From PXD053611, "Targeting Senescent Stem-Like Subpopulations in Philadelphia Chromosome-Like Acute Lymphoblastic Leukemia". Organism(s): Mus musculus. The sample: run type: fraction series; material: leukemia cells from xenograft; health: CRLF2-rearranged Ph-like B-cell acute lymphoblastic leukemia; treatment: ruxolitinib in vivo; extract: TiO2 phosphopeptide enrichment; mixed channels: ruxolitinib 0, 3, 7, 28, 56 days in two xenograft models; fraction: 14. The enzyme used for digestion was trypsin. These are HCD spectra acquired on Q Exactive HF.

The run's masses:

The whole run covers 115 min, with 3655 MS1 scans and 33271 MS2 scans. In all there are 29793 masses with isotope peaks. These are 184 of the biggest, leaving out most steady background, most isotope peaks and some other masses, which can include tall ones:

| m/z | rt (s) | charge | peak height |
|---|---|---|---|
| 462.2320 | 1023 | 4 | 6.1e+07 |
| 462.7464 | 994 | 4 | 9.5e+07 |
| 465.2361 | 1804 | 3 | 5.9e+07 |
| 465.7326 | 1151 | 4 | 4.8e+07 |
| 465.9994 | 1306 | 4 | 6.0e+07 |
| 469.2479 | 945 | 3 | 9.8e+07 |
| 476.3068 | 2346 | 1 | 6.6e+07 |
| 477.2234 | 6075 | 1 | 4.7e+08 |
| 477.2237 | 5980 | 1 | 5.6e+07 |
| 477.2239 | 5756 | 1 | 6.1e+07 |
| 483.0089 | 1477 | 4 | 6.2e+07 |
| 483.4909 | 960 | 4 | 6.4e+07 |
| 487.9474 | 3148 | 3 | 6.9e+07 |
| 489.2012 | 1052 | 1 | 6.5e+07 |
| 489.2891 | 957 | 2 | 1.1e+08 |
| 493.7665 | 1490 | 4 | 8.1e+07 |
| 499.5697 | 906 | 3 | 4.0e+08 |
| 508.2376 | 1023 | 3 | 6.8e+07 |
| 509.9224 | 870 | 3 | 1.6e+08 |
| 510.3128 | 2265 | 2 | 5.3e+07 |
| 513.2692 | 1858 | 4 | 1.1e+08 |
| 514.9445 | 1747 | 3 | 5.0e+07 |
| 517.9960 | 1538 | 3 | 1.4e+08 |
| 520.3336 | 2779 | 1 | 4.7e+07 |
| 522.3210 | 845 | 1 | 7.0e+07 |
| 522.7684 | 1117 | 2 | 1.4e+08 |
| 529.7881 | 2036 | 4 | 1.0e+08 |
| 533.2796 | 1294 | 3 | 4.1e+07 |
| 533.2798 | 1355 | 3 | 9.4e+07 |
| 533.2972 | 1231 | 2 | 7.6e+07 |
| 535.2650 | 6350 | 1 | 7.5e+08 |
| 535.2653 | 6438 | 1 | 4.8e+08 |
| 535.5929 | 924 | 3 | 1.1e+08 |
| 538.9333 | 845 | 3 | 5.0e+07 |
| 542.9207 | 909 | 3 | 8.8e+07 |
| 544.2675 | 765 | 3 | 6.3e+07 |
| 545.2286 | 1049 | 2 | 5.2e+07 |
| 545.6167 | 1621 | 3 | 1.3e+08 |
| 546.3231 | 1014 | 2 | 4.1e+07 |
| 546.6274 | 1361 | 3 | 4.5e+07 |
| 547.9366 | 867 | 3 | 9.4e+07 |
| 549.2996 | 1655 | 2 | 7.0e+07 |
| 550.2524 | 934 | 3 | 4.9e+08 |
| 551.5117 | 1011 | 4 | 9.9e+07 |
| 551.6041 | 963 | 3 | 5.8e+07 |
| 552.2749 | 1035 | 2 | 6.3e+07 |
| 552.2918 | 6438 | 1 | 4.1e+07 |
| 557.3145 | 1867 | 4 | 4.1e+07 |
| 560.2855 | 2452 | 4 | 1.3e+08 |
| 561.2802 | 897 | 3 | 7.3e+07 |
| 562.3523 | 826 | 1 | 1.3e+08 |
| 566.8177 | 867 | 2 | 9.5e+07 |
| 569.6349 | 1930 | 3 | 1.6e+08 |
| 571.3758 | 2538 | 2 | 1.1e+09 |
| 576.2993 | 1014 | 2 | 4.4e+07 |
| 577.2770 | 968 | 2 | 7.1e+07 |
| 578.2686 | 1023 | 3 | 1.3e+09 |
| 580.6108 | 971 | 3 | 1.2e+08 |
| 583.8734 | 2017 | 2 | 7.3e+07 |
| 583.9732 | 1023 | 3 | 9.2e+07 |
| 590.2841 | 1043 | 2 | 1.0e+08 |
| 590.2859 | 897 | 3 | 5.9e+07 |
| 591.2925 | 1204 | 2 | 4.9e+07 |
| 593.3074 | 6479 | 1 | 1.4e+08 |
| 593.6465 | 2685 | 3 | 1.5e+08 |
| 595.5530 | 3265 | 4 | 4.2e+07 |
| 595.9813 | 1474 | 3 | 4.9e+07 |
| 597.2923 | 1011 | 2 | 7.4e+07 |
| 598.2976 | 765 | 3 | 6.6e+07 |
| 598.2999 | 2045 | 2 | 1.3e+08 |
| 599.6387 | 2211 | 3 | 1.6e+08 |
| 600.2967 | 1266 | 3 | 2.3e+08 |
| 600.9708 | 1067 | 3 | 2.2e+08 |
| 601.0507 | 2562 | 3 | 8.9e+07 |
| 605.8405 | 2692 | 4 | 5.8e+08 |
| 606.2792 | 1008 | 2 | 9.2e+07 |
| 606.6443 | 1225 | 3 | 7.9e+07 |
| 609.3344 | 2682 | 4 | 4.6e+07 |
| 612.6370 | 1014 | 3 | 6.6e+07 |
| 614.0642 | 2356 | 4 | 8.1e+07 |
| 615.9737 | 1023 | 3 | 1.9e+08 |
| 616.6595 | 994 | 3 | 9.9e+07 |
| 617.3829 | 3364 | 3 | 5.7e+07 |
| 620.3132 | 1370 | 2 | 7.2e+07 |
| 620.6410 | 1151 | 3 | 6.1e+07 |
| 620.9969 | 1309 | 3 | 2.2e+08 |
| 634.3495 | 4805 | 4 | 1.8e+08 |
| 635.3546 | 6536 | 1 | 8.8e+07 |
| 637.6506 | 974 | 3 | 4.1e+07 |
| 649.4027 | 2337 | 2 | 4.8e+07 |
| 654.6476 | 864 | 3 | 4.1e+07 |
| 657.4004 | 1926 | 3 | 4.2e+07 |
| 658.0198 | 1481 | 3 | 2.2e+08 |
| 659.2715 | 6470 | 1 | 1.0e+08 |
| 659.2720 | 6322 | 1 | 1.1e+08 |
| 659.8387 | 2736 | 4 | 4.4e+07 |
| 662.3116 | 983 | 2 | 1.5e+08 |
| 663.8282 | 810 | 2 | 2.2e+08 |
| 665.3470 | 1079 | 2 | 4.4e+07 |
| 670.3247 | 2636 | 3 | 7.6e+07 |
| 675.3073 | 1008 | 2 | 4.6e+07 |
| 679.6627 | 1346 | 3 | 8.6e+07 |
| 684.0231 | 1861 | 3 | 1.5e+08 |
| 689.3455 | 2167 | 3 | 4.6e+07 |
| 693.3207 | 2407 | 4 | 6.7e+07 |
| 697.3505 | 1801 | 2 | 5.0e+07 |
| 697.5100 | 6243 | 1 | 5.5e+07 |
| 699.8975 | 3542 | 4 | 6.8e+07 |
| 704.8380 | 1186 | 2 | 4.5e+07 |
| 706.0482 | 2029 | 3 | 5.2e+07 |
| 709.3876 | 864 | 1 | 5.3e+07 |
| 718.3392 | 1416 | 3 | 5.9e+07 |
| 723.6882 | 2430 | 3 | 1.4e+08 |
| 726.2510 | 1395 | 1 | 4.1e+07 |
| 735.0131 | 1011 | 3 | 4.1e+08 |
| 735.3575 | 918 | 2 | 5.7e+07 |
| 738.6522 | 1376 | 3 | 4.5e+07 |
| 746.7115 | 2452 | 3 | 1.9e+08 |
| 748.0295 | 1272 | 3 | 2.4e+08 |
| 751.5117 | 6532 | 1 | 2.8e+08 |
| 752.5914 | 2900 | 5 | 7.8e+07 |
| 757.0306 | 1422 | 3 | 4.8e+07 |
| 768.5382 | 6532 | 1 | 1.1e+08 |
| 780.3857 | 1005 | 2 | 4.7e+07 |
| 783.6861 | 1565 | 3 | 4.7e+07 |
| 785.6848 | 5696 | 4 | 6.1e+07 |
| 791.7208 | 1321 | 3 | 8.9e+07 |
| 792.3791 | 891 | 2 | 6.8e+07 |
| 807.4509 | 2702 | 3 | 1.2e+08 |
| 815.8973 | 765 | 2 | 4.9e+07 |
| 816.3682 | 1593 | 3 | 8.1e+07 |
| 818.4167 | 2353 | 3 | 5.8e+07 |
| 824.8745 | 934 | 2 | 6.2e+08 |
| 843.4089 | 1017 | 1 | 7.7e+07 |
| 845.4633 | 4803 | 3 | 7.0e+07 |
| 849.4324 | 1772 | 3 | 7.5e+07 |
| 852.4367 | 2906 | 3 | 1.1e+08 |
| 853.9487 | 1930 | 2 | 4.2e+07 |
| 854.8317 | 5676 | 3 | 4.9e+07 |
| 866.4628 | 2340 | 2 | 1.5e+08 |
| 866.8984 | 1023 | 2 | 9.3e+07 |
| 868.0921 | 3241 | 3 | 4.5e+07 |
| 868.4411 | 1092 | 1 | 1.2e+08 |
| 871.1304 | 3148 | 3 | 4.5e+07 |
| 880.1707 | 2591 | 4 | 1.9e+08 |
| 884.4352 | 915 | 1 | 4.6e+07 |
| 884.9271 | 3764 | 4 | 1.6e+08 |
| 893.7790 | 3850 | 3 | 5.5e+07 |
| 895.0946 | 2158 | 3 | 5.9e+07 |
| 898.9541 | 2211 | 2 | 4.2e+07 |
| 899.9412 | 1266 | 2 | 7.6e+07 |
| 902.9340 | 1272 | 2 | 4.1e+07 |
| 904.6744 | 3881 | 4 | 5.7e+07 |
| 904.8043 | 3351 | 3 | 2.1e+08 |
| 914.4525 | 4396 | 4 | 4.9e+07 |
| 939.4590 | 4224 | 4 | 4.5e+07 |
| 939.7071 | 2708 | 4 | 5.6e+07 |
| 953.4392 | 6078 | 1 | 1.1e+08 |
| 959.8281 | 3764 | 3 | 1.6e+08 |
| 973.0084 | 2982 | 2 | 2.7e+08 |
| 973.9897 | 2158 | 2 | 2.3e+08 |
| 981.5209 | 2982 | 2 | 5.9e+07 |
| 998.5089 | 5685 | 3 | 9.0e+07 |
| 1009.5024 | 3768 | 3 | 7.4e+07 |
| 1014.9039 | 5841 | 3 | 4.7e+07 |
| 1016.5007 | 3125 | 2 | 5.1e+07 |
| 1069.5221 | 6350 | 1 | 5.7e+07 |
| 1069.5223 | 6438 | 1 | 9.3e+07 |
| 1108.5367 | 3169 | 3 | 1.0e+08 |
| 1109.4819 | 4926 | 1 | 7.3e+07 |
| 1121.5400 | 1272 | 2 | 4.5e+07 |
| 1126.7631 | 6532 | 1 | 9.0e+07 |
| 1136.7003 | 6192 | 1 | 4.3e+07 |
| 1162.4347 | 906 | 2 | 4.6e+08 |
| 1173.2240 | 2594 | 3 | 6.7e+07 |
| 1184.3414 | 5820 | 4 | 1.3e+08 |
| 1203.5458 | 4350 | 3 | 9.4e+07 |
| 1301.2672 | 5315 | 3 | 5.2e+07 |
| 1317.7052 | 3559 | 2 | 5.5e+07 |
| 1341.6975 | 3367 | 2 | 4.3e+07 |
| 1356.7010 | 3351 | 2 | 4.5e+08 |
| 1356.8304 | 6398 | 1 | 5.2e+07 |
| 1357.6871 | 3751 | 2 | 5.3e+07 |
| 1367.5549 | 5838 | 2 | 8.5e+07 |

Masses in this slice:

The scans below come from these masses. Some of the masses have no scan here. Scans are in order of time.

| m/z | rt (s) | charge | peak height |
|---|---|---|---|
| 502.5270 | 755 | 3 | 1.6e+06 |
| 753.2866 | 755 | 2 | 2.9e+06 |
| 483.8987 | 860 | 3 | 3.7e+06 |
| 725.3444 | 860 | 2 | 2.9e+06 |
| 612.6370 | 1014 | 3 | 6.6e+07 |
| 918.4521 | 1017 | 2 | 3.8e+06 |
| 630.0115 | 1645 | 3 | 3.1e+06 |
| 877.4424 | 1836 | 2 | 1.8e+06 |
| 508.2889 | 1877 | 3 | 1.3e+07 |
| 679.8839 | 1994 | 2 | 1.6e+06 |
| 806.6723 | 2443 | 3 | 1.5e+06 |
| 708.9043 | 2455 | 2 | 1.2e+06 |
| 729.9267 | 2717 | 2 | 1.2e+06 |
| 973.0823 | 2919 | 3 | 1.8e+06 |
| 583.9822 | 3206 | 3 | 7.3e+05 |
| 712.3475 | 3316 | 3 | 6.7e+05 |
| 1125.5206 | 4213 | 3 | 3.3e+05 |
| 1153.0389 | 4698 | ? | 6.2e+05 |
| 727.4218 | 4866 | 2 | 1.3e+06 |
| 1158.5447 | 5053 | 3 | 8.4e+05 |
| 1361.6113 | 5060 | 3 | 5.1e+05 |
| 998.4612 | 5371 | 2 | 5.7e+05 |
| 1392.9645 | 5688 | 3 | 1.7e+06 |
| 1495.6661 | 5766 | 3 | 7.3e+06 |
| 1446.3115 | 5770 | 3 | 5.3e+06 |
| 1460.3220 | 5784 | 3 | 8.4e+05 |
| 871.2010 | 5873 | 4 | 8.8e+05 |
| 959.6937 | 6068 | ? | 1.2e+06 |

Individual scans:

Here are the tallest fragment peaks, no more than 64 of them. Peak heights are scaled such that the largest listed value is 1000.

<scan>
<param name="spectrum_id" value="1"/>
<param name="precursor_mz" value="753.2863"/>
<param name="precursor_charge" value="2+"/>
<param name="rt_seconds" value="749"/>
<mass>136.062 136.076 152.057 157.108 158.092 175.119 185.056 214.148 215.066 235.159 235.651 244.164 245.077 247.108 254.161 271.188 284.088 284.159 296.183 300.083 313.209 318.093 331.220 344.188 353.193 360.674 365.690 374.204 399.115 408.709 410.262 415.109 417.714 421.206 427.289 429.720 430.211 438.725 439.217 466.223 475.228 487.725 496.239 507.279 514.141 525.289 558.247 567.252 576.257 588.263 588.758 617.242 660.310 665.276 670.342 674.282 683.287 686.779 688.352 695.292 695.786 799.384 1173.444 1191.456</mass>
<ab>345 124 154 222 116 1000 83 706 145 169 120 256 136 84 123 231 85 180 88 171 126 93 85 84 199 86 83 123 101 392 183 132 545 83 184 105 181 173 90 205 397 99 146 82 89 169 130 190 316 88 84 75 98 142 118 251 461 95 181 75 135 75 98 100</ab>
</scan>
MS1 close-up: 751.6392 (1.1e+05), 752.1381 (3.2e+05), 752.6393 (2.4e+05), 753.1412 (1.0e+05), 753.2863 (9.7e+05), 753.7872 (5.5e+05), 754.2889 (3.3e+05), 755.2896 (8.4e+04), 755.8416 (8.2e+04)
Matched peaks:
ion	m/z
y1	175.119
y2	331.220
b2	215.066
y1-H2O	157.108
y1-NH3	158.092
y2-H2O	313.209
y5-H2O²⁺	374.204
y6-H2O²⁺	438.725
y6-NH3²⁺	439.217
y7-H2O²⁺	496.239
b3-H3PO4	284.088
b4-H3PO4	399.115
b5-H3PO4	514.141
b10-H3PO4²⁺	617.242
immonium Y	136.076
Peptide call: [Acetyl]-GDS[Phospho]DDEYDRRR
Confidence in the match: 0.90

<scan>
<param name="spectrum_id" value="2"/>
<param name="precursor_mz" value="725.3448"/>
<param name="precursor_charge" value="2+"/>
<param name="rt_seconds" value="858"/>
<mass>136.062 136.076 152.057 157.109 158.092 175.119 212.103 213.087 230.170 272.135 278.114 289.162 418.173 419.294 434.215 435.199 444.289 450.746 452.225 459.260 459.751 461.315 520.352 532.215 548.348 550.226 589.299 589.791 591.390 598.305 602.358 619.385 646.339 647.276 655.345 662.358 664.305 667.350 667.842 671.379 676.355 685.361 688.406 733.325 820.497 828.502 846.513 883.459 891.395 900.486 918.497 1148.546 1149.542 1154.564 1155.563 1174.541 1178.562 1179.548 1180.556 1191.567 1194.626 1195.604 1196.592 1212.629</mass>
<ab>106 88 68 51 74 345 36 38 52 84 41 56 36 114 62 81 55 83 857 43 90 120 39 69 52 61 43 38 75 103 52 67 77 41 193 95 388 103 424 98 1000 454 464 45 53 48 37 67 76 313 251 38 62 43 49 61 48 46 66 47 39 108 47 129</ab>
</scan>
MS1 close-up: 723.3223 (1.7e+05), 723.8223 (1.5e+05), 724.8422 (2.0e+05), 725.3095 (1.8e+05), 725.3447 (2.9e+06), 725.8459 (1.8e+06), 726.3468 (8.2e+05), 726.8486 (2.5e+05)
Matched peaks:
ion	m/z
y1	175.119
y2	289.162
y3	452.225
y5	664.305
b1	461.315
b2	548.348
b3	619.385
y1-H2O	157.109
y1-NH3	158.092
y2-NH3	272.135
y3-H2O	434.215
y3-NH3	435.199
y4-NH3	550.226
y5-NH3	647.276
y6-H3PO4	733.325
y8-H3PO4	891.395
b3-NH3	602.358
b4-H3PO4	688.406
b6-H3PO4	900.486
b6-H3PO4²⁺	450.746
b8-H3PO4²⁺	589.299
a2	520.352
a3	591.390
parent-H3PO4²⁺	676.355
internal PD	213.087
internal YN	278.114
immonium Y	136.076
Peptide call: [TMTpro]-RSAS[Phospho]PDYNR
Confidence in the match: 0.99

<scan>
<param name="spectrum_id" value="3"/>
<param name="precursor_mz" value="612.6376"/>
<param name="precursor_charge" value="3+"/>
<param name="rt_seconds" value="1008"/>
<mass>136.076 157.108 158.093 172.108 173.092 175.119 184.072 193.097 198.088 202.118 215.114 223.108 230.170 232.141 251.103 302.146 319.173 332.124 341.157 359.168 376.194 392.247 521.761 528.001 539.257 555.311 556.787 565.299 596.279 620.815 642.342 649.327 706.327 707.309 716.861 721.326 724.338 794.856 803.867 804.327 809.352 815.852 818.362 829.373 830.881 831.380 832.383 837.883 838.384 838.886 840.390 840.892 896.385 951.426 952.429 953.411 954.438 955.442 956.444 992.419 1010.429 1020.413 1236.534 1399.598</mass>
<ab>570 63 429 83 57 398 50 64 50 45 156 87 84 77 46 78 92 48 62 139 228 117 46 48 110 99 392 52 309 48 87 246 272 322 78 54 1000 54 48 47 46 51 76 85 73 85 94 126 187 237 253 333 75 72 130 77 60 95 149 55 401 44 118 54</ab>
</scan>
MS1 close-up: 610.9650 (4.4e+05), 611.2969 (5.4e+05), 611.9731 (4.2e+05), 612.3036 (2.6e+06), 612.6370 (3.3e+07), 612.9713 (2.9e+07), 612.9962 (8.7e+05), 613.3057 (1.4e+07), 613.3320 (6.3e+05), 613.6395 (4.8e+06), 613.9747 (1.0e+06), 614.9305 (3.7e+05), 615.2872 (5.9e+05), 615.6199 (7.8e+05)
Matched peaks:
ion	m/z
y1	175.119
y2	232.141
y3	319.173
y4	376.194
y5	539.257
y6	596.279
y7	724.338
y9	896.385
y10	953.411
y11	1010.429
b1	392.247
b2	555.311
b3	642.342
b8²⁺	556.787
b9²⁺	620.815
b10²⁺	649.327
y1-H2O	157.108
y1-NH3	158.093
y2-NH3	215.114
y3-NH3	302.146
y4-NH3	359.168
y7-H2O	706.327
y7-NH3	707.309
y11-H2O	992.419
internal YS-CO	223.108
internal YS	251.103
immonium Y	136.076
Peptide call: [TMTpro]-SYSR[Dimethyl]GGGDQGYGSGR
Confidence in the match: 0.90

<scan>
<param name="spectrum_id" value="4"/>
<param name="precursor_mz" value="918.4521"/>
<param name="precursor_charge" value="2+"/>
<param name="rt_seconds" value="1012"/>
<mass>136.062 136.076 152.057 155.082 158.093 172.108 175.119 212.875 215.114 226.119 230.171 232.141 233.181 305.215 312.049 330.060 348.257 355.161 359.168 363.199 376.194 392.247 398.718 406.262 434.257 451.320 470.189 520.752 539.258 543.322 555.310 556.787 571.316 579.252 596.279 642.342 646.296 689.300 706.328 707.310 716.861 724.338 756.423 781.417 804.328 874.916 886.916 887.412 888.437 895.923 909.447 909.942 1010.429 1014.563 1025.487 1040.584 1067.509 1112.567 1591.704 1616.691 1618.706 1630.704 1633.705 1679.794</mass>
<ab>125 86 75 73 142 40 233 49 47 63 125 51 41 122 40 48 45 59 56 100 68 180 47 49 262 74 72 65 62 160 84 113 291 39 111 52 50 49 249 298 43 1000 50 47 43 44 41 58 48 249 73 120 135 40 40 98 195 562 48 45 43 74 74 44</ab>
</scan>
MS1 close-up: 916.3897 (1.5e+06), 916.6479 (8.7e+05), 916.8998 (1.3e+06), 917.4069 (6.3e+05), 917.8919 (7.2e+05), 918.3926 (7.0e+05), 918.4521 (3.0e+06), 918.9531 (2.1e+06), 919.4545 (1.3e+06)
The same neutral mass as scan 3, in a different charge state and at about the same time. The peaks in common include that scan's b8²⁺, y1, y2, y4, y5, y6, y7 and y11.
Matched peaks:
ion	m/z
y1	175.119
y2	232.141
y4	376.194
y5	539.258
y6	596.279
y7	724.338
y11	1010.429
b1	392.247
b2	555.310
b3	642.342
b8	1112.567
b8²⁺	556.787
y1-NH3	158.093
y2-NH3	215.114
y4-NH3	359.168
y6-NH3	579.252
y7-H2O	706.328
y7-NH3	707.310
parent-H2O²⁺	909.447
parent-NH3²⁺	909.942
immonium Y	136.076
intact tag	305.215
Peptide call: [TMTpro]-SYSR[Dimethyl]GGGDQGYGSGR
Confidence in the match: 0.90

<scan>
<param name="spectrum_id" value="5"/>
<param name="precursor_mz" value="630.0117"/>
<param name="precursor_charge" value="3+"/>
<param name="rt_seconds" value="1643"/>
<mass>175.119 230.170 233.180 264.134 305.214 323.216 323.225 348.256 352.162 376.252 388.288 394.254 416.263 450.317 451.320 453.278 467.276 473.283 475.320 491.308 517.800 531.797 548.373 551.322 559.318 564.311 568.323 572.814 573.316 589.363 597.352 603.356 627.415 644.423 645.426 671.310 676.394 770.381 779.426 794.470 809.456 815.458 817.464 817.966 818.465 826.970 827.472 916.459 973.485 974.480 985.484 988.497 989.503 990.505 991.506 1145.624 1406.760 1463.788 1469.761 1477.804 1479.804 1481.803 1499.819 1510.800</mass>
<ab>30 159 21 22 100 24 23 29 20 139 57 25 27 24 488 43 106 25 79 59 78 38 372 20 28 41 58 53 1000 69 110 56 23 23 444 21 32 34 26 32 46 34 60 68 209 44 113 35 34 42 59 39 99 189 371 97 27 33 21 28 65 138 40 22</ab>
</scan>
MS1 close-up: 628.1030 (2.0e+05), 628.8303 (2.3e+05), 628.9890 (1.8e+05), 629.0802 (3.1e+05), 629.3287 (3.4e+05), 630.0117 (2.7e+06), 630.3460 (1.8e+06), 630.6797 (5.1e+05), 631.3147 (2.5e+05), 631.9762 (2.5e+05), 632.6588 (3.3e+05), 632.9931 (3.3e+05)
Matched peaks:
ion	m/z
y1	451.320
y2	548.373
y3	645.426
y3²⁺	323.216
b1	376.252
b2	475.320
b3	589.363
b4	676.394
b6²⁺	467.276
b7²⁺	531.797
y3-H2O	627.415
b8-H3PO4	1145.624
b8-H3PO4²⁺	573.316
a1	348.256
parent-H3PO4³⁺	597.352
intact tag	305.214
Peptide call: [TMTpro]-AVNSTRET[Phospho]PPK[TMTpro]
Confidence in the match: 0.99

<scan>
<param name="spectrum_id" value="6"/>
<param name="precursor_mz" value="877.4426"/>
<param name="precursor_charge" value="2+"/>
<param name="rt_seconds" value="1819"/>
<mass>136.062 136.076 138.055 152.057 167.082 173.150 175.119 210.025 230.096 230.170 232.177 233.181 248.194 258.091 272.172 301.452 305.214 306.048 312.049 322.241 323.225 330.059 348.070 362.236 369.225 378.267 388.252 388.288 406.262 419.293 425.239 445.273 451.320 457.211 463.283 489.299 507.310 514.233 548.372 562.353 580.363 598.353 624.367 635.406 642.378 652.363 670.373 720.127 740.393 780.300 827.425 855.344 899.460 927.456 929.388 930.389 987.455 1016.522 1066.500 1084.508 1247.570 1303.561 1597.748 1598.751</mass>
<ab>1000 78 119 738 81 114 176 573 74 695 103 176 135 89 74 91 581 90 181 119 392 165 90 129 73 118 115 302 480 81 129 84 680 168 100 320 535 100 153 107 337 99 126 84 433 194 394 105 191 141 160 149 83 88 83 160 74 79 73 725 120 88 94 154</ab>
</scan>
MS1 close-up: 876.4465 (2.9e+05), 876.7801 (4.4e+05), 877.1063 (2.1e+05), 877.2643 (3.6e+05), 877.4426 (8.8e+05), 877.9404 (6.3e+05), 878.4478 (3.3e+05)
Matched peaks:
ion	m/z
y1	451.320
y2	580.363
y3	740.393
y4	827.425
y5	987.455
y6	1084.508
y7	1247.570
b1	406.262
b2	507.310
b3	670.373
b5	927.456
b8	1303.561
y2-H2O	562.353
y6-H2O	1066.500
b2-H2O	489.299
b3-H2O	652.363
a1	378.267
a3	642.378
a5	899.460
immonium Y	136.076
intact tag	305.214
Peptide call: [TMTpro]-TTYPC[Carbamidomethyl]SC[Carbamidomethyl]EK[TMTpro]
Confidence in the match: 0.99

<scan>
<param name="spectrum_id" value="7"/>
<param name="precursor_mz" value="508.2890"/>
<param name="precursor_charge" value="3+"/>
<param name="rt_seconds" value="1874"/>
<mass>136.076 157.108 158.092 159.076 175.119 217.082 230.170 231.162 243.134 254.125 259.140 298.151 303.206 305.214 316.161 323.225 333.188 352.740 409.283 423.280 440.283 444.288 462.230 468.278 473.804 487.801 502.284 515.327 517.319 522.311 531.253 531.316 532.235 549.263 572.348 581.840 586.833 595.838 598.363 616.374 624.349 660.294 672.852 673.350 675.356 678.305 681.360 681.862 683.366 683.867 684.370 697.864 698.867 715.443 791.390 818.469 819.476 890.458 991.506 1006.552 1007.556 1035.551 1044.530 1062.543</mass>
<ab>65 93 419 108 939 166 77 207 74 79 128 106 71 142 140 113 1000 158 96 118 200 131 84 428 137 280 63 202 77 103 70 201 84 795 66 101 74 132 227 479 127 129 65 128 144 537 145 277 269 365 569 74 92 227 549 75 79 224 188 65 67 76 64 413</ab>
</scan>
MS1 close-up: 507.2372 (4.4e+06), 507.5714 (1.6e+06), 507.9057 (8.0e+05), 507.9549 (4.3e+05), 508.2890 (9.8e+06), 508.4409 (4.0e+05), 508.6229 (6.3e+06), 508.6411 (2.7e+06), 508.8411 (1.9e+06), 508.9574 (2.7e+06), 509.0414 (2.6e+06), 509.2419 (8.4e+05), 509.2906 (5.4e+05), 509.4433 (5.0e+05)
Matched peaks:
ion	m/z
y1	175.119
y3	333.188
y4	462.230
y5	549.263
y6	678.305
y7	791.390
y8	890.458
y9	991.506
y10	1062.543
b1²⁺	231.162
b5²⁺	423.280
b6²⁺	487.801
b7²⁺	531.316
b8²⁺	595.838
b9²⁺	624.349
y1-H2O	157.108
y1-NH3	158.092
y2-NH3	259.140
y3-NH3	316.161
y5-H2O	531.253
y5-NH3	532.235
y6-H2O	660.294
y10-H2O	1044.530
b2-NH3	515.327
b3-NH3	616.374
b4-NH3	715.443
b7-H2O²⁺	522.311
b8-H2O²⁺	586.833
parent-H2O³⁺	502.284
internal GT	159.076
internal ES	217.082
internal LE	243.134
intact tag	305.214
Peptide call: [TMTpro]-RATVLESEGTR
Confidence in the match: 0.99

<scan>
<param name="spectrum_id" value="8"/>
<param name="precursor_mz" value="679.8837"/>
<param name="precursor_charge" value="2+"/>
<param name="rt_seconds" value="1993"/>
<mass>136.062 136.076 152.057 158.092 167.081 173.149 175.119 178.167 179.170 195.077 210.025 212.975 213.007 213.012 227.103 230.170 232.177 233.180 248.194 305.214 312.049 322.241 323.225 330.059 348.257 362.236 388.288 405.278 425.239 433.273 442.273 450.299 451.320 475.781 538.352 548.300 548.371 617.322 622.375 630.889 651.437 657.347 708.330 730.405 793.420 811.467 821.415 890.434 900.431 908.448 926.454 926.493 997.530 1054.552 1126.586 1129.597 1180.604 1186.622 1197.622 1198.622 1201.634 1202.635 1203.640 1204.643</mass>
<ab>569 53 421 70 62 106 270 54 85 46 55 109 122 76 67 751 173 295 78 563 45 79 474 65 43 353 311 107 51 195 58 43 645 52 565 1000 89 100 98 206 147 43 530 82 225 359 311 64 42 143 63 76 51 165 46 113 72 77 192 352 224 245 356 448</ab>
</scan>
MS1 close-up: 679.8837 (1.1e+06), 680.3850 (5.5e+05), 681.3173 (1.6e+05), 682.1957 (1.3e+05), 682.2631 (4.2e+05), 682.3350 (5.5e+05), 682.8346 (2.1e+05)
Matched peaks:
ion	m/z
y1	451.320
y2	538.352
y3	651.437
y4	811.467
y5	926.493
y6	997.530
b1	362.236
b2	433.273
b3	548.300
b4	708.330
b5	821.415
b6	908.448
b6-H2O	890.434
a2	405.278
a5	793.420
intact tag	305.214
Peptide call: [TMTpro]-GADC[Carbamidomethyl]LSK[TMTpro]
Confidence in the match: 0.99

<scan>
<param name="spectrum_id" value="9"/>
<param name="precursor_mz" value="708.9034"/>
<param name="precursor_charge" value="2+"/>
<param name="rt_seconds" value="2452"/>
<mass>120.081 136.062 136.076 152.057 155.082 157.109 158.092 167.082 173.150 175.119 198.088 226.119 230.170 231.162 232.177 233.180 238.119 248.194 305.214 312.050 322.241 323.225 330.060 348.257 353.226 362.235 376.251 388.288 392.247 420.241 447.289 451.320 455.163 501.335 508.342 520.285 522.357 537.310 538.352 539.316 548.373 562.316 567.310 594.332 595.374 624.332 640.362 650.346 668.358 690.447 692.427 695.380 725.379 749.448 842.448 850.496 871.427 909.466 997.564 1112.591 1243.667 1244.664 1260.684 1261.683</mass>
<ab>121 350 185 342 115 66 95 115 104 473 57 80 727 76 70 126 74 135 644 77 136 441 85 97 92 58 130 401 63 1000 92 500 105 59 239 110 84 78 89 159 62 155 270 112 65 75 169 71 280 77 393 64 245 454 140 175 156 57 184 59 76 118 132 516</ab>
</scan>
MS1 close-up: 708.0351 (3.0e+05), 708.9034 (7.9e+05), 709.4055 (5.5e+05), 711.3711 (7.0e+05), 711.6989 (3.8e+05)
Matched peaks:
ion	m/z
y1	451.320
y2	508.342
y3	595.374
y4	692.427
y5	749.448
y6	850.496
y7	997.564
b1	420.241
b2	567.310
b3	668.358
b4	725.379
b6	909.466
b3-H2O	650.346
a1	392.247
a2	539.316
a3	640.362
immonium F	120.081
intact tag	305.214
Peptide call: [TMTpro]-DFTGPSGK[TMTpro]
Confidence in the match: 0.99

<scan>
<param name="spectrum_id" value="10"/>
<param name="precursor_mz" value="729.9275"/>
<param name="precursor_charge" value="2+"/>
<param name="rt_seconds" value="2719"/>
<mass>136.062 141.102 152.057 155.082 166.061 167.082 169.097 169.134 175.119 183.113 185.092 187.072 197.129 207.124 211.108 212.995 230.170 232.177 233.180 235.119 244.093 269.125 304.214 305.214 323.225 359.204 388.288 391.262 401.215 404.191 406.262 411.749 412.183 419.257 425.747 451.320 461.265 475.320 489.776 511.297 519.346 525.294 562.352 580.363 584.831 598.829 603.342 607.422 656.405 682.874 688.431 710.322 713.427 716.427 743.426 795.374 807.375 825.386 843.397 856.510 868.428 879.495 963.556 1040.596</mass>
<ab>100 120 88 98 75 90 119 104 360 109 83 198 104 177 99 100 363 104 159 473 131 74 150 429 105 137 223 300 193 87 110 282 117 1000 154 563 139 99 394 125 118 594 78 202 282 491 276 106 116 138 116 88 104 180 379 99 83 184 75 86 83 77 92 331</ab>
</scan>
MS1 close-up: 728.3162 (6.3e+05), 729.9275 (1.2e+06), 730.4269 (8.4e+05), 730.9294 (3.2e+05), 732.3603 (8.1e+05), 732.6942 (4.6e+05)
Matched peaks:
ion	m/z
y1	451.320
y2	580.363
y3	743.426
y4	856.510
y6	1040.596
b1	419.257
b3	603.342
b4	716.427
b5	879.495
y2-H2O	562.352
a1	391.262
a4	688.431
intact tag	305.214
Peptide call: [TMTpro]-NPSIYEK[TMTpro]
Confidence in the match: 0.98

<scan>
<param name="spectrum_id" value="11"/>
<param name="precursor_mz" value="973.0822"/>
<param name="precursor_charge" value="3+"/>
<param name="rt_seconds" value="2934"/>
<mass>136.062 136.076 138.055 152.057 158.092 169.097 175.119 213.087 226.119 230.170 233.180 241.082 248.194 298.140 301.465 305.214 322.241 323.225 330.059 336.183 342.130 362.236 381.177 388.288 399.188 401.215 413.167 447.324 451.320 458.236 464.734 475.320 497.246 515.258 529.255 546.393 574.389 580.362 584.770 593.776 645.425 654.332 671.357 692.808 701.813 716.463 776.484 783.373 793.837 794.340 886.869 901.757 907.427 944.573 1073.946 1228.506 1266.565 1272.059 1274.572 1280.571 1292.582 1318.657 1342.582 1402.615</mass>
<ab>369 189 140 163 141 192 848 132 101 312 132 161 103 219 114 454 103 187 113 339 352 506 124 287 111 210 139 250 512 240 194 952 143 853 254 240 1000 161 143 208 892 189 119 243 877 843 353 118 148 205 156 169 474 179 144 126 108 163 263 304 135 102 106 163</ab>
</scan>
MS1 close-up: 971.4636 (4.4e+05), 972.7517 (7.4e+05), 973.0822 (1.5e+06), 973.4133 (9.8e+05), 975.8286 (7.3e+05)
Matched peaks:
ion	m/z
y1	175.119
y3	401.215
y4	458.236
y5	515.258
y6	671.357
y6²⁺	336.183
y8²⁺	464.734
y9²⁺	529.255
y10²⁺	593.776
y12	1402.615
y12²⁺	701.813
b1	362.236
b2	475.320
b3	574.389
b4	645.425
b5	716.463
y1-NH3	158.092
y5-H2O	497.246
y6-NH3	654.332
y7-NH3	783.373
y10-H2O²⁺	584.770
y12-H2O²⁺	692.808
y14-H3PO4²⁺	793.837
y16-H3PO4²⁺	886.869
a2	447.324
a3	546.393
immonium Y	136.076
intact tag	305.214
y14-H3PO4²⁺+i	794.340
Peptide call: [TMTpro]-GLVAAYS[Phospho]GES[Phospho]DSEEEQERGGPER as its M+1 isotope
Confidence in the match: 0.75
Next best: [TMTpro]-GLVAAY[Phospho]SGES[Phospho]DSEEEQERGGPER as its M+1 isotope (0.10); [TMTpro]-GLVAAYS[Phospho]GESDS[Phospho]EEEQERGGPER as its M+1 isotope (0.10)
These differ only in where the modification sits.

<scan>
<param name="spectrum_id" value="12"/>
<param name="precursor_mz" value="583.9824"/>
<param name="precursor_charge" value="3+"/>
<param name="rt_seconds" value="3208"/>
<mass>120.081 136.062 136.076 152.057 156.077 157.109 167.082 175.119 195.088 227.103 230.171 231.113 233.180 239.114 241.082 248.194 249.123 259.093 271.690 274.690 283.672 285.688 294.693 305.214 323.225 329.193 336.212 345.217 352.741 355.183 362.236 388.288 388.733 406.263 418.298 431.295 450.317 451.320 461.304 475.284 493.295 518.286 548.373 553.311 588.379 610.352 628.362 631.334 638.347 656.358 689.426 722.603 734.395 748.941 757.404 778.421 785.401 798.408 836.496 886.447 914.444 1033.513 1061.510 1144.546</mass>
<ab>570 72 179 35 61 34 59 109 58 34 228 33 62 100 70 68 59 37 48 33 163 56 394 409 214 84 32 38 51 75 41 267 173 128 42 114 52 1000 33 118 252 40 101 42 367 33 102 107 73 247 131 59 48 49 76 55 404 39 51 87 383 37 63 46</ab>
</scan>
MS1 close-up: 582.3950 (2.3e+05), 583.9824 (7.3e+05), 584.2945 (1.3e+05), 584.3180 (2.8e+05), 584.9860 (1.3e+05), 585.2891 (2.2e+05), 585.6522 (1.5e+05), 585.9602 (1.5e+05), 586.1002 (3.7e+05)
Matched peaks:
ion	m/z
y1	451.320
y2	588.379
y2²⁺	294.693
y3	689.426
y3²⁺	345.217
y4	836.496
b1	406.263
b2	493.295
b3	656.358
b4	785.401
b5	914.444
b6	1061.510
y3-H2O²⁺	336.212
b2-H2O	475.284
b3-H2O	638.347
b7-H2O	1144.546
a3	628.362
a4	757.404
a5	886.447
a6	1033.513
internal FT-H2O	231.113
internal TH	239.114
internal EE-H2O	241.082
internal FT	249.123
internal EE	259.093
immonium F	120.081
immonium Y	136.076
intact tag	305.214
Peptide call: [TMTpro]-TSYEEFTHK[TMTpro]
Confidence in the match: 0.99

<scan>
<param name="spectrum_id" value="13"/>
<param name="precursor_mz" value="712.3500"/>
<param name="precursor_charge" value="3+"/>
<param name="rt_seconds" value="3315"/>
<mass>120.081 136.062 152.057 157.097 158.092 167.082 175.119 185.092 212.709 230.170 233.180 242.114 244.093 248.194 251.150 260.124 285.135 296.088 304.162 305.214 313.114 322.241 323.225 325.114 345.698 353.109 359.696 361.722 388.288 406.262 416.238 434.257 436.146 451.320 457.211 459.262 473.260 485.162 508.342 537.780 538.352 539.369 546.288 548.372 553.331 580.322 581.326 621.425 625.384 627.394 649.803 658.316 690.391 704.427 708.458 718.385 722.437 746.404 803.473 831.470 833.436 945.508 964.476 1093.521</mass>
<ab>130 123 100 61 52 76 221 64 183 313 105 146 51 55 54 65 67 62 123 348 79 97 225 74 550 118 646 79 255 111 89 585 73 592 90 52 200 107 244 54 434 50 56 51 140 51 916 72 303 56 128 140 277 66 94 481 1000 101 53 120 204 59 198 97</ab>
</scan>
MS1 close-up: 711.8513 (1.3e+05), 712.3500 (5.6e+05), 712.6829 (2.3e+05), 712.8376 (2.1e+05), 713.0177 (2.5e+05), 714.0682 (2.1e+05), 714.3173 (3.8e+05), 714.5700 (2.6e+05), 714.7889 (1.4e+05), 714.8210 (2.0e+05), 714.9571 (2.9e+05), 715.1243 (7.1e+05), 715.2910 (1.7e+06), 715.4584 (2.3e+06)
Matched peaks:
ion	m/z
y1	451.320
y2	538.352
y3	625.384
y4	722.437
y4²⁺	361.722
b1	434.257
b2	581.326
b3	718.385
b3²⁺	359.696
b4	831.470
b4²⁺	416.238
b5	945.508
b5²⁺	473.260
b6²⁺	537.780
y4-H2O	704.427
b9-H3PO4²⁺	658.316
a1	406.262
a2	553.331
a3	690.391
a4	803.473
internal PS-CO	157.097
internal PS-H2O	167.082
internal PS	185.092
internal NE	244.093
internal HL	251.150
internal FH	285.135
immonium F	120.081
intact tag	305.214
Peptide call: [TMTpro]-EFHLNES[Phospho]GDPSSK[TMTpro]
Confidence in the match: 0.99

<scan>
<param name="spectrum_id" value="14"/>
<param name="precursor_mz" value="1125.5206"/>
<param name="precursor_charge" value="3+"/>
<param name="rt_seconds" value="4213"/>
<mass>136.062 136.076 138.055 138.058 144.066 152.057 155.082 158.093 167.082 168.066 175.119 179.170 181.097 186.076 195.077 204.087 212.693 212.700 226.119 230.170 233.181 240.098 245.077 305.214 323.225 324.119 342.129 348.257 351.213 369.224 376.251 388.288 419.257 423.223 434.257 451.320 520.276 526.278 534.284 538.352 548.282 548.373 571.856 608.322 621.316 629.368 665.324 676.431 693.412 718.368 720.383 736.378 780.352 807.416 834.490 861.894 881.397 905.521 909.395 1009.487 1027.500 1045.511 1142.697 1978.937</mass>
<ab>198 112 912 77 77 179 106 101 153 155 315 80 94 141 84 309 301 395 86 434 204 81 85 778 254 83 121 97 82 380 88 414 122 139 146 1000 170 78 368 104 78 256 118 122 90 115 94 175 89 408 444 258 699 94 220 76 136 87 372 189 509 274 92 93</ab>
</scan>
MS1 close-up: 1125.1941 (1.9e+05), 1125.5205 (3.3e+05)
Matched peaks:
ion	m/z
y1	451.320
y5	1142.697
y5²⁺	571.856
y6²⁺	629.368
b1	419.257
b2	534.284
b3	665.324
b4	780.352
b5	909.395
a5	881.397
internal DEP-H2O	324.119
internal DEP	342.129
internal PPLD	423.223
internal PPPLD	520.276
internal DDGK[TMTpro]	720.383
immonium Y	136.076
intact tag	305.214
Peptide call: [TMTpro]-NDMDEPPPLDY[Phospho]GSGEDDGK[TMTpro]SDK[TMTpro] as its M+1 isotope
Confidence in the match: 0.50
Next best: [TMTpro]-NDMDEPPPLDYGS[Phospho]GEDDGK[TMTpro]SDK[TMTpro] as its M+1 isotope (0.35)
These differ only in where the modification sits.

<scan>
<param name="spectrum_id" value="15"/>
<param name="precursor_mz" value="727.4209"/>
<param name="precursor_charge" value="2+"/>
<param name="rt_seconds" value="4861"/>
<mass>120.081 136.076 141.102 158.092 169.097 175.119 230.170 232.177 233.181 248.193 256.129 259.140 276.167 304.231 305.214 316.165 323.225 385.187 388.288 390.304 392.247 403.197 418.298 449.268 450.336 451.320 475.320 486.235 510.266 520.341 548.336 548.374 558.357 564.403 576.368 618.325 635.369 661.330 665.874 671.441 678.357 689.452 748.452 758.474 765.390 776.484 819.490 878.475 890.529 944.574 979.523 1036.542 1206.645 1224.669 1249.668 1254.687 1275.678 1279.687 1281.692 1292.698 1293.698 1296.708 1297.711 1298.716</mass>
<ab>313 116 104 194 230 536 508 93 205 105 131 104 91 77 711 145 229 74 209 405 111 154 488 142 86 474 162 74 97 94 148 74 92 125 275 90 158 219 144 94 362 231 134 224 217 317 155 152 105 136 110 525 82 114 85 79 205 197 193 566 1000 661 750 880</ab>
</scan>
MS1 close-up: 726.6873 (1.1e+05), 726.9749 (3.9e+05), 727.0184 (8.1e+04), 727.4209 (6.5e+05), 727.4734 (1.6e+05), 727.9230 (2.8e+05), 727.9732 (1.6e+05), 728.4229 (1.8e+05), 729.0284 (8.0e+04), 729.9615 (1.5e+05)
Matched peaks:
ion	m/z
y1	451.320
y2	618.325
y3	765.390
y4	878.475
y6	1036.542
b1	418.298
b3	576.368
b4	689.452
y2-H3PO4	520.341
y6-NH3²⁺	510.266
b3-H2O	558.357
b4-H2O	671.441
a1	390.304
a3	548.374
immonium F	120.081
intact tag	305.214
Peptide call: [TMTpro]-IASIFS[Phospho]K[TMTpro]
Confidence in the match: 0.70
Probably co-isolated: [TMTpro]-SGVSLAALK[TMTpro] [z=2] - b2 449.268, b3 548.336, y2 564.403, b4 635.369, b5 748.452, b6 819.490, b7 890.529

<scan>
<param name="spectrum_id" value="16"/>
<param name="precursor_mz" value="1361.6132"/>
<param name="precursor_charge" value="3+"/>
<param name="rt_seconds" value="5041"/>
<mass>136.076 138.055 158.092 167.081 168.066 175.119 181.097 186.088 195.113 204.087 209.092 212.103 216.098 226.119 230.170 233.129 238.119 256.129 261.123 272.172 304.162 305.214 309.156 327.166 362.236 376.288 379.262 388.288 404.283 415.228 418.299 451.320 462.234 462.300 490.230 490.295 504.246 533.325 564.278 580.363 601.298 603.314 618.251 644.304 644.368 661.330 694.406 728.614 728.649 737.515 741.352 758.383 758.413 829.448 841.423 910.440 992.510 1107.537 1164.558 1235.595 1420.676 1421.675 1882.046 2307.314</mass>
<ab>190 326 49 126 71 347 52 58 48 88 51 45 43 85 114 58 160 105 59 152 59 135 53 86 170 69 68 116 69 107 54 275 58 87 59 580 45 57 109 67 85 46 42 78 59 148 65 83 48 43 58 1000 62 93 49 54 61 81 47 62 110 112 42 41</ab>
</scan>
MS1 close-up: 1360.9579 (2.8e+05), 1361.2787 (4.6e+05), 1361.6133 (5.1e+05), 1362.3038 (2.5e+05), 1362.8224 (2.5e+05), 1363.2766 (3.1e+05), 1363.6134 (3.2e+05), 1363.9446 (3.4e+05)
Matched peaks:
ion	m/z
y1	175.119
y2	304.162
y4	564.278
y5	661.330
y6	758.383
b1	362.236
b2	490.295
b4	644.368
y1-NH3	158.092
y5-NH3	644.304
y6-NH3	741.352
y7-H3PO4	841.423
a2	462.300
internal GQ	186.088
internal PP	195.113
internal SQ	216.098
internal QP	226.119
internal PY-CO	233.129
internal PSA-H2O	238.119
internal PSA	256.129
internal PY	261.123
internal PSAA	327.166
internal PSAAY	490.230
internal PSAAYL	603.314
immonium Y	136.076
intact tag	305.214
Peptide call: [TMTpro]-GQPGSAYDGTGQPSAAYLSMSQGAVANANST[Phospho]PPPYER as its M+1 isotope
Confidence in the match: 0.35
Next best: [TMTpro]-GQPGS[Phospho]AYDGTGQPSAAYLSMSQGAVAN[Deamidated]ANSTPPPYER (0.10); [TMTpro]-GQPGS[Phospho]AYDGTGQPSAAYLSMSQGAVANAN[Deamidated]STPPPYER (0.10); [TMTpro]-GQPGSAY[Phospho]DGTGQPSAAYLSMSQGAVANANSTPPPYER as its M+1 isotope (0.10)

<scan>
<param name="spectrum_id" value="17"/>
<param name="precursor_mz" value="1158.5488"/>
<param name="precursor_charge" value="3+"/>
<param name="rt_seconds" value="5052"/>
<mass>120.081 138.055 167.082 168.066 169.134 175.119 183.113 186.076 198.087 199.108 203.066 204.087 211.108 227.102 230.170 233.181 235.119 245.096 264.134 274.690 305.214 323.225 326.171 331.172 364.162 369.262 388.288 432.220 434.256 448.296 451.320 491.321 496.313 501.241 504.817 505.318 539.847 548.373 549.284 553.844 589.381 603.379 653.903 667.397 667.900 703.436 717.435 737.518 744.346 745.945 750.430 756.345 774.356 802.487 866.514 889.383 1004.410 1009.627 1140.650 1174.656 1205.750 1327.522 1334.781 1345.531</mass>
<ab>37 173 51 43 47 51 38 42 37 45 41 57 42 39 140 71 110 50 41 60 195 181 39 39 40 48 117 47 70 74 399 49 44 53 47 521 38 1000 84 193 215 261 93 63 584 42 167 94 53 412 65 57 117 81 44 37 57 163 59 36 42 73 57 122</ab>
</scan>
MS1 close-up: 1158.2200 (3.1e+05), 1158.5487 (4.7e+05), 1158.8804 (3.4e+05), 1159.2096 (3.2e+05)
Matched peaks:
ion	m/z
y1	175.119
b1	737.518
b1²⁺	369.262
b3²⁺	448.296
b4	1009.627
b4²⁺	505.318
b5²⁺	553.844
b6	1205.750
b6²⁺	603.379
b7	1334.781
b7²⁺	667.900
b8²⁺	717.435
b9²⁺	745.945
b10²⁺	802.487
b11²⁺	866.514
y3-H3PO4	331.172
y4-H3PO4	432.220
b4-H2O²⁺	496.313
internal PVE	326.171
intact tag	305.214
Peptide call: [TMTpro]-K[TMTpro]ASNPVEVGIQVT[Phospho]PEDDDC[Carbamidomethyl]LSTS[Phospho]SR as its M+1 isotope
Confidence in the match: 0.20
Next best: [TMTpro]-K[TMTpro]ASNPVEVGIQVTPEDDDC[Carbamidomethyl]LS[Phospho]TS[Phospho]SR as its M+1 isotope (0.20); [TMTpro]-K[TMTpro]ASNPVEVGIQVT[Phospho]PEDDDC[Carbamidomethyl]LSTSS[Phospho]R as its M+1 isotope (0.20); [TMTpro]-K[TMTpro]ASNPVEVGIQVTPEDDDC[Carbamidomethyl]LS[Phospho]TSS[Phospho]R as its M+1 isotope (0.20)
These differ only in where the modification sits.

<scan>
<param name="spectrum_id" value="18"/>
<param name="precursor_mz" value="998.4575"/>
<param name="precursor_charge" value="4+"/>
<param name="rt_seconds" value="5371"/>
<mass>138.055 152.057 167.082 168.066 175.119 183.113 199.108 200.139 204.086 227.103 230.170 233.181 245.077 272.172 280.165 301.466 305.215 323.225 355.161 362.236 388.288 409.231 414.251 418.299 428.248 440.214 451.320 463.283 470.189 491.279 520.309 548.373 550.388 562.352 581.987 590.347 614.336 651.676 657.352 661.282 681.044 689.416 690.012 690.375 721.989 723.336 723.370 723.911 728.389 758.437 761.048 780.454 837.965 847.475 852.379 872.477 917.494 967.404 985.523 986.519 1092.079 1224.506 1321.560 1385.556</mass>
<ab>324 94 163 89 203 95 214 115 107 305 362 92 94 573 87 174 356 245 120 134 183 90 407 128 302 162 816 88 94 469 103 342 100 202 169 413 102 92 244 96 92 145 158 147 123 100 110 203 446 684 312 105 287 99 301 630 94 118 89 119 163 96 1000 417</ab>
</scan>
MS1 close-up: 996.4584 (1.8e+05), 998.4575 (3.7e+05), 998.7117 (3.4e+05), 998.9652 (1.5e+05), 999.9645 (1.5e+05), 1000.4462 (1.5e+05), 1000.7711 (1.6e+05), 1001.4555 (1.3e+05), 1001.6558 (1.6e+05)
Matched peaks:
ion	m/z
y1	175.119
y2	272.172
y3	409.231
y11	1385.556
b1	362.236
b2	491.279
b3	590.347
b4	689.416
y6-CH4SO	723.336
y7-CH4SO	852.379
y8-CH4SO	967.404
y10-CH4SO	1224.506
y11-CH4SO	1321.560
b5-H3PO4	758.437
b11-H3PO4²⁺	723.911
b12-H3PO4²⁺	780.454
b13-H3PO4²⁺	837.965
a2	463.283
a3	562.352
internal PEQ	355.161
internal PEQD	470.189
intact tag	305.215
Peptide call: [TMTpro]-GEVVS[Phospho]PLANHRLDS[Phospho]PEVN[Deamidated]IIPEQDEC[Carbamidomethyl]M[Oxidation]AHPR
Confidence in the match: 0.75
Next best: [TMTpro]-GEVVS[Phospho]PLANHRLDS[Phospho]PEVNIIPEQDEC[Carbamidomethyl]M[Oxidation]AHPR as its M+1 isotope (0.10)
The extra dalton could be deamidation or an isotope peak.

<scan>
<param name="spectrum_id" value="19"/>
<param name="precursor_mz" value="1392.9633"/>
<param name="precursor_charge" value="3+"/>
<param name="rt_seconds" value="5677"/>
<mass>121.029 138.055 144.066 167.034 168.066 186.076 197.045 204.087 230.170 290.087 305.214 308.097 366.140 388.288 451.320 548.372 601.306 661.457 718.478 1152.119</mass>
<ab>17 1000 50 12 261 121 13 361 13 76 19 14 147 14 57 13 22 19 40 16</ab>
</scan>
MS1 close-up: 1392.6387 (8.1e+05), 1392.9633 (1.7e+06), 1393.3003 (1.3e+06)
Matched peaks: none
Peptide call: unknown

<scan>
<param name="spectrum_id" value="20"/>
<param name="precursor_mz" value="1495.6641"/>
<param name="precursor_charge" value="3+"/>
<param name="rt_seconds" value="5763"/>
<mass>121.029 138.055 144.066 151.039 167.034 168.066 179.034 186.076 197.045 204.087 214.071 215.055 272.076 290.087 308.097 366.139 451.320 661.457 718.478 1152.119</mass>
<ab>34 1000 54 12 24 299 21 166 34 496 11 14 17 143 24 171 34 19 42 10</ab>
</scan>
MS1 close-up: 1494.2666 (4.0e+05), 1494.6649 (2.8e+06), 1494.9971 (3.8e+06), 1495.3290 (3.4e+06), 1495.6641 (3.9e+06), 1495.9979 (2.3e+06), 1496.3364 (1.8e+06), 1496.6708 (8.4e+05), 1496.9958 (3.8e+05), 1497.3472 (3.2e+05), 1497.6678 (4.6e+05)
Matched peaks: none
Peptide call: none found

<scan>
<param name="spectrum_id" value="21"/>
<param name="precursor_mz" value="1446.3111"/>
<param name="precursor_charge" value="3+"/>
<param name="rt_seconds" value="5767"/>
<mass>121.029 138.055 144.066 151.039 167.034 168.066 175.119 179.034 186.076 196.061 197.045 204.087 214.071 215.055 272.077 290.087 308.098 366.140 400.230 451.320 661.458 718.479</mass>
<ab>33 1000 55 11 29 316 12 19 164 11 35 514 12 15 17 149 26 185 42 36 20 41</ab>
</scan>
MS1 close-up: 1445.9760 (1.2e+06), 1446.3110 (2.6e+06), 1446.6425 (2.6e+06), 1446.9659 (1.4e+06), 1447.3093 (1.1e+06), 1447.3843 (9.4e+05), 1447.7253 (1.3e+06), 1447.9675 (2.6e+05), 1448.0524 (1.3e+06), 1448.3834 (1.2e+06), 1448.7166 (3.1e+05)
Matched peaks: none
Peptide call: not identified

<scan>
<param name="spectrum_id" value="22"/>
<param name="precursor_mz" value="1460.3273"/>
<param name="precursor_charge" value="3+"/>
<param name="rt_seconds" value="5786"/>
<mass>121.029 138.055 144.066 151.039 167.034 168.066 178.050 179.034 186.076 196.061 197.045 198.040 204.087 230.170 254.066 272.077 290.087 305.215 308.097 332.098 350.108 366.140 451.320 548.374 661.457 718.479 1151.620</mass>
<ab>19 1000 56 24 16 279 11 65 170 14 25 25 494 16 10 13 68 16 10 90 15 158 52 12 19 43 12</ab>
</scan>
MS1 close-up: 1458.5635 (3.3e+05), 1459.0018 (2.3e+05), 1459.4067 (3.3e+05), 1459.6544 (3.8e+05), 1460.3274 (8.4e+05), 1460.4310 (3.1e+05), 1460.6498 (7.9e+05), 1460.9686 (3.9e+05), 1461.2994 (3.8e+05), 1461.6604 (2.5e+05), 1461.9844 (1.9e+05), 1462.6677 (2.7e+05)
Matched peaks: none
Peptide call: unassigned

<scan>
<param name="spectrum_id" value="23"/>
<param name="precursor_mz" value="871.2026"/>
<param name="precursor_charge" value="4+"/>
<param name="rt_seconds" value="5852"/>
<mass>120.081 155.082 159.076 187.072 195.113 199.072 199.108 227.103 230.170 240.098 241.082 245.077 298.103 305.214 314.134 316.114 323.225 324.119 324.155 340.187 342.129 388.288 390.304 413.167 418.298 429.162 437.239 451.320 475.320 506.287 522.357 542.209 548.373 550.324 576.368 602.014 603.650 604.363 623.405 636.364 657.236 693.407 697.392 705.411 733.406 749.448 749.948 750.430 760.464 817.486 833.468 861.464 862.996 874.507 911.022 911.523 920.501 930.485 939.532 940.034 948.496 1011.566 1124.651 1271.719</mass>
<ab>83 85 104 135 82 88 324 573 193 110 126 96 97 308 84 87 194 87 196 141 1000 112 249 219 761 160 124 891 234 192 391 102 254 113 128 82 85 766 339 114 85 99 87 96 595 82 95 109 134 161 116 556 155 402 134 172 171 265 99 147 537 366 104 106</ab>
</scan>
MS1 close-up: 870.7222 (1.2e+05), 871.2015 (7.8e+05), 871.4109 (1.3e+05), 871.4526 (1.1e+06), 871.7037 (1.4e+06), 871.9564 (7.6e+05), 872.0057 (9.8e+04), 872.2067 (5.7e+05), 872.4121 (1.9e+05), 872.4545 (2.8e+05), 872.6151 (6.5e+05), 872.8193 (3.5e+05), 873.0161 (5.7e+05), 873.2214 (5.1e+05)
Matched peaks:
ion	m/z
y1	451.320
y2	522.357
y3	623.405
y4	760.464
y5	817.486
y6	874.507
y7	1011.566
y7²⁺	506.287
y8	1124.651
y9	1271.719
y9²⁺	636.364
y11²⁺	749.448
y14²⁺	911.022
y15²⁺	939.532
b1	418.298
b2	475.320
b3	604.363
b4	733.406
b5	861.464
b6	948.496
b6-H2O	930.485
a1	390.304
a3	576.368
a4	705.411
a5	833.468
a6	920.501
internal GP	155.082
internal GE-CO	159.076
internal GE	187.072
internal PP	195.113
internal PE-CO	199.108
internal PE	227.103
internal ED	245.077
internal GEE-H2O	298.103
internal SPE	314.134
internal GEE	316.114
internal PED-H2O	324.119
internal PPE	324.155
internal PEL	340.187
internal PED	342.129
internal PEDA	413.167
internal SPED	429.162
internal PPEL	437.239
internal PEDAE	542.209
internal PPELL	550.324
internal PEDAED	657.236
internal PPELLF	697.392
immonium F	120.081
intact tag	305.214
y11²⁺+i	749.948
y14²⁺+i	911.523
y15²⁺+i	940.034
Peptide call: [TMTpro]-IGEEQSPEDAEDGPPELLFIHGGHTAK[TMTpro]
Confidence in the match: 0.99

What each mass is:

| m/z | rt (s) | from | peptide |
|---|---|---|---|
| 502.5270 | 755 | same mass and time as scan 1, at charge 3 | [Acetyl]-GDS[Phospho]DDEYDRRR |
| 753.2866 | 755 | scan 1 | [Acetyl]-GDS[Phospho]DDEYDRRR |
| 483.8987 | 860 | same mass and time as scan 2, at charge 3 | [TMTpro]-RSAS[Phospho]PDYNR |
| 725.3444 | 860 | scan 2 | [TMTpro]-RSAS[Phospho]PDYNR |
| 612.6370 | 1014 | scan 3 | [TMTpro]-SYSR[Dimethyl]GGGDQGYGSGR |
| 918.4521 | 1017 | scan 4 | [TMTpro]-SYSR[Dimethyl]GGGDQGYGSGR |
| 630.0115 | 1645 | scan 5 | [TMTpro]-AVNSTRET[Phospho]PPK[TMTpro] |
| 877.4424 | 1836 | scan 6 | [TMTpro]-TTYPC[Carbamidomethyl]SC[Carbamidomethyl]EK[TMTpro] |
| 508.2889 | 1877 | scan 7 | [TMTpro]-RATVLESEGTR |
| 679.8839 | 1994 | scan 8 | [TMTpro]-GADC[Carbamidomethyl]LSK[TMTpro] |
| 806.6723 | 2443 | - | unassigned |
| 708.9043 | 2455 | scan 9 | [TMTpro]-DFTGPSGK[TMTpro] |
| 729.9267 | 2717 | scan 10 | [TMTpro]-NPSIYEK[TMTpro] |
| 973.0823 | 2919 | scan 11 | [TMTpro]-GLVAAYS[Phospho]GES[Phospho]DSEEEQERGGPER as its M+1 isotope (site uncertain) |
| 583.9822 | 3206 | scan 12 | [TMTpro]-TSYEEFTHK[TMTpro] |
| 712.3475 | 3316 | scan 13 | [TMTpro]-EFHLNES[Phospho]GDPSSK[TMTpro] |
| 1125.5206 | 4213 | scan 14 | [TMTpro]-NDMDEPPPLDY[Phospho]GSGEDDGK[TMTpro]SDK[TMTpro] as its M+1 isotope (site uncertain) |
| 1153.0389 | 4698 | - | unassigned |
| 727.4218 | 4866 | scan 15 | [TMTpro]-IASIFS[Phospho]K[TMTpro] (uncertain) |
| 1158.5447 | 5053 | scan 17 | [TMTpro]-K[TMTpro]ASNPVEVGIQVT[Phospho]PEDDDC[Carbamidomethyl]LSTS[Phospho]SR as its M+1 isotope (only a guess) |
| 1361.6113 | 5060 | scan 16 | [TMTpro]-GQPGSAYDGTGQPSAAYLSMSQGAVANANST[Phospho]PPPYER as its M+1 isotope (only a guess) |
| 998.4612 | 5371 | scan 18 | [TMTpro]-GEVVS[Phospho]PLANHRLDS[Phospho]PEVN[Deamidated]IIPEQDEC[Carbamidomethyl]M[Oxidation]AHPR (uncertain) |
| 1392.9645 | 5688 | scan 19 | unassigned |
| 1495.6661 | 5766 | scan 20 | unassigned |
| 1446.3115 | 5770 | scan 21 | unassigned |
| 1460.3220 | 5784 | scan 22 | unassigned |
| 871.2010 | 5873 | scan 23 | [TMTpro]-IGEEQSPEDAEDGPPELLFIHGGHTAK[TMTpro] |
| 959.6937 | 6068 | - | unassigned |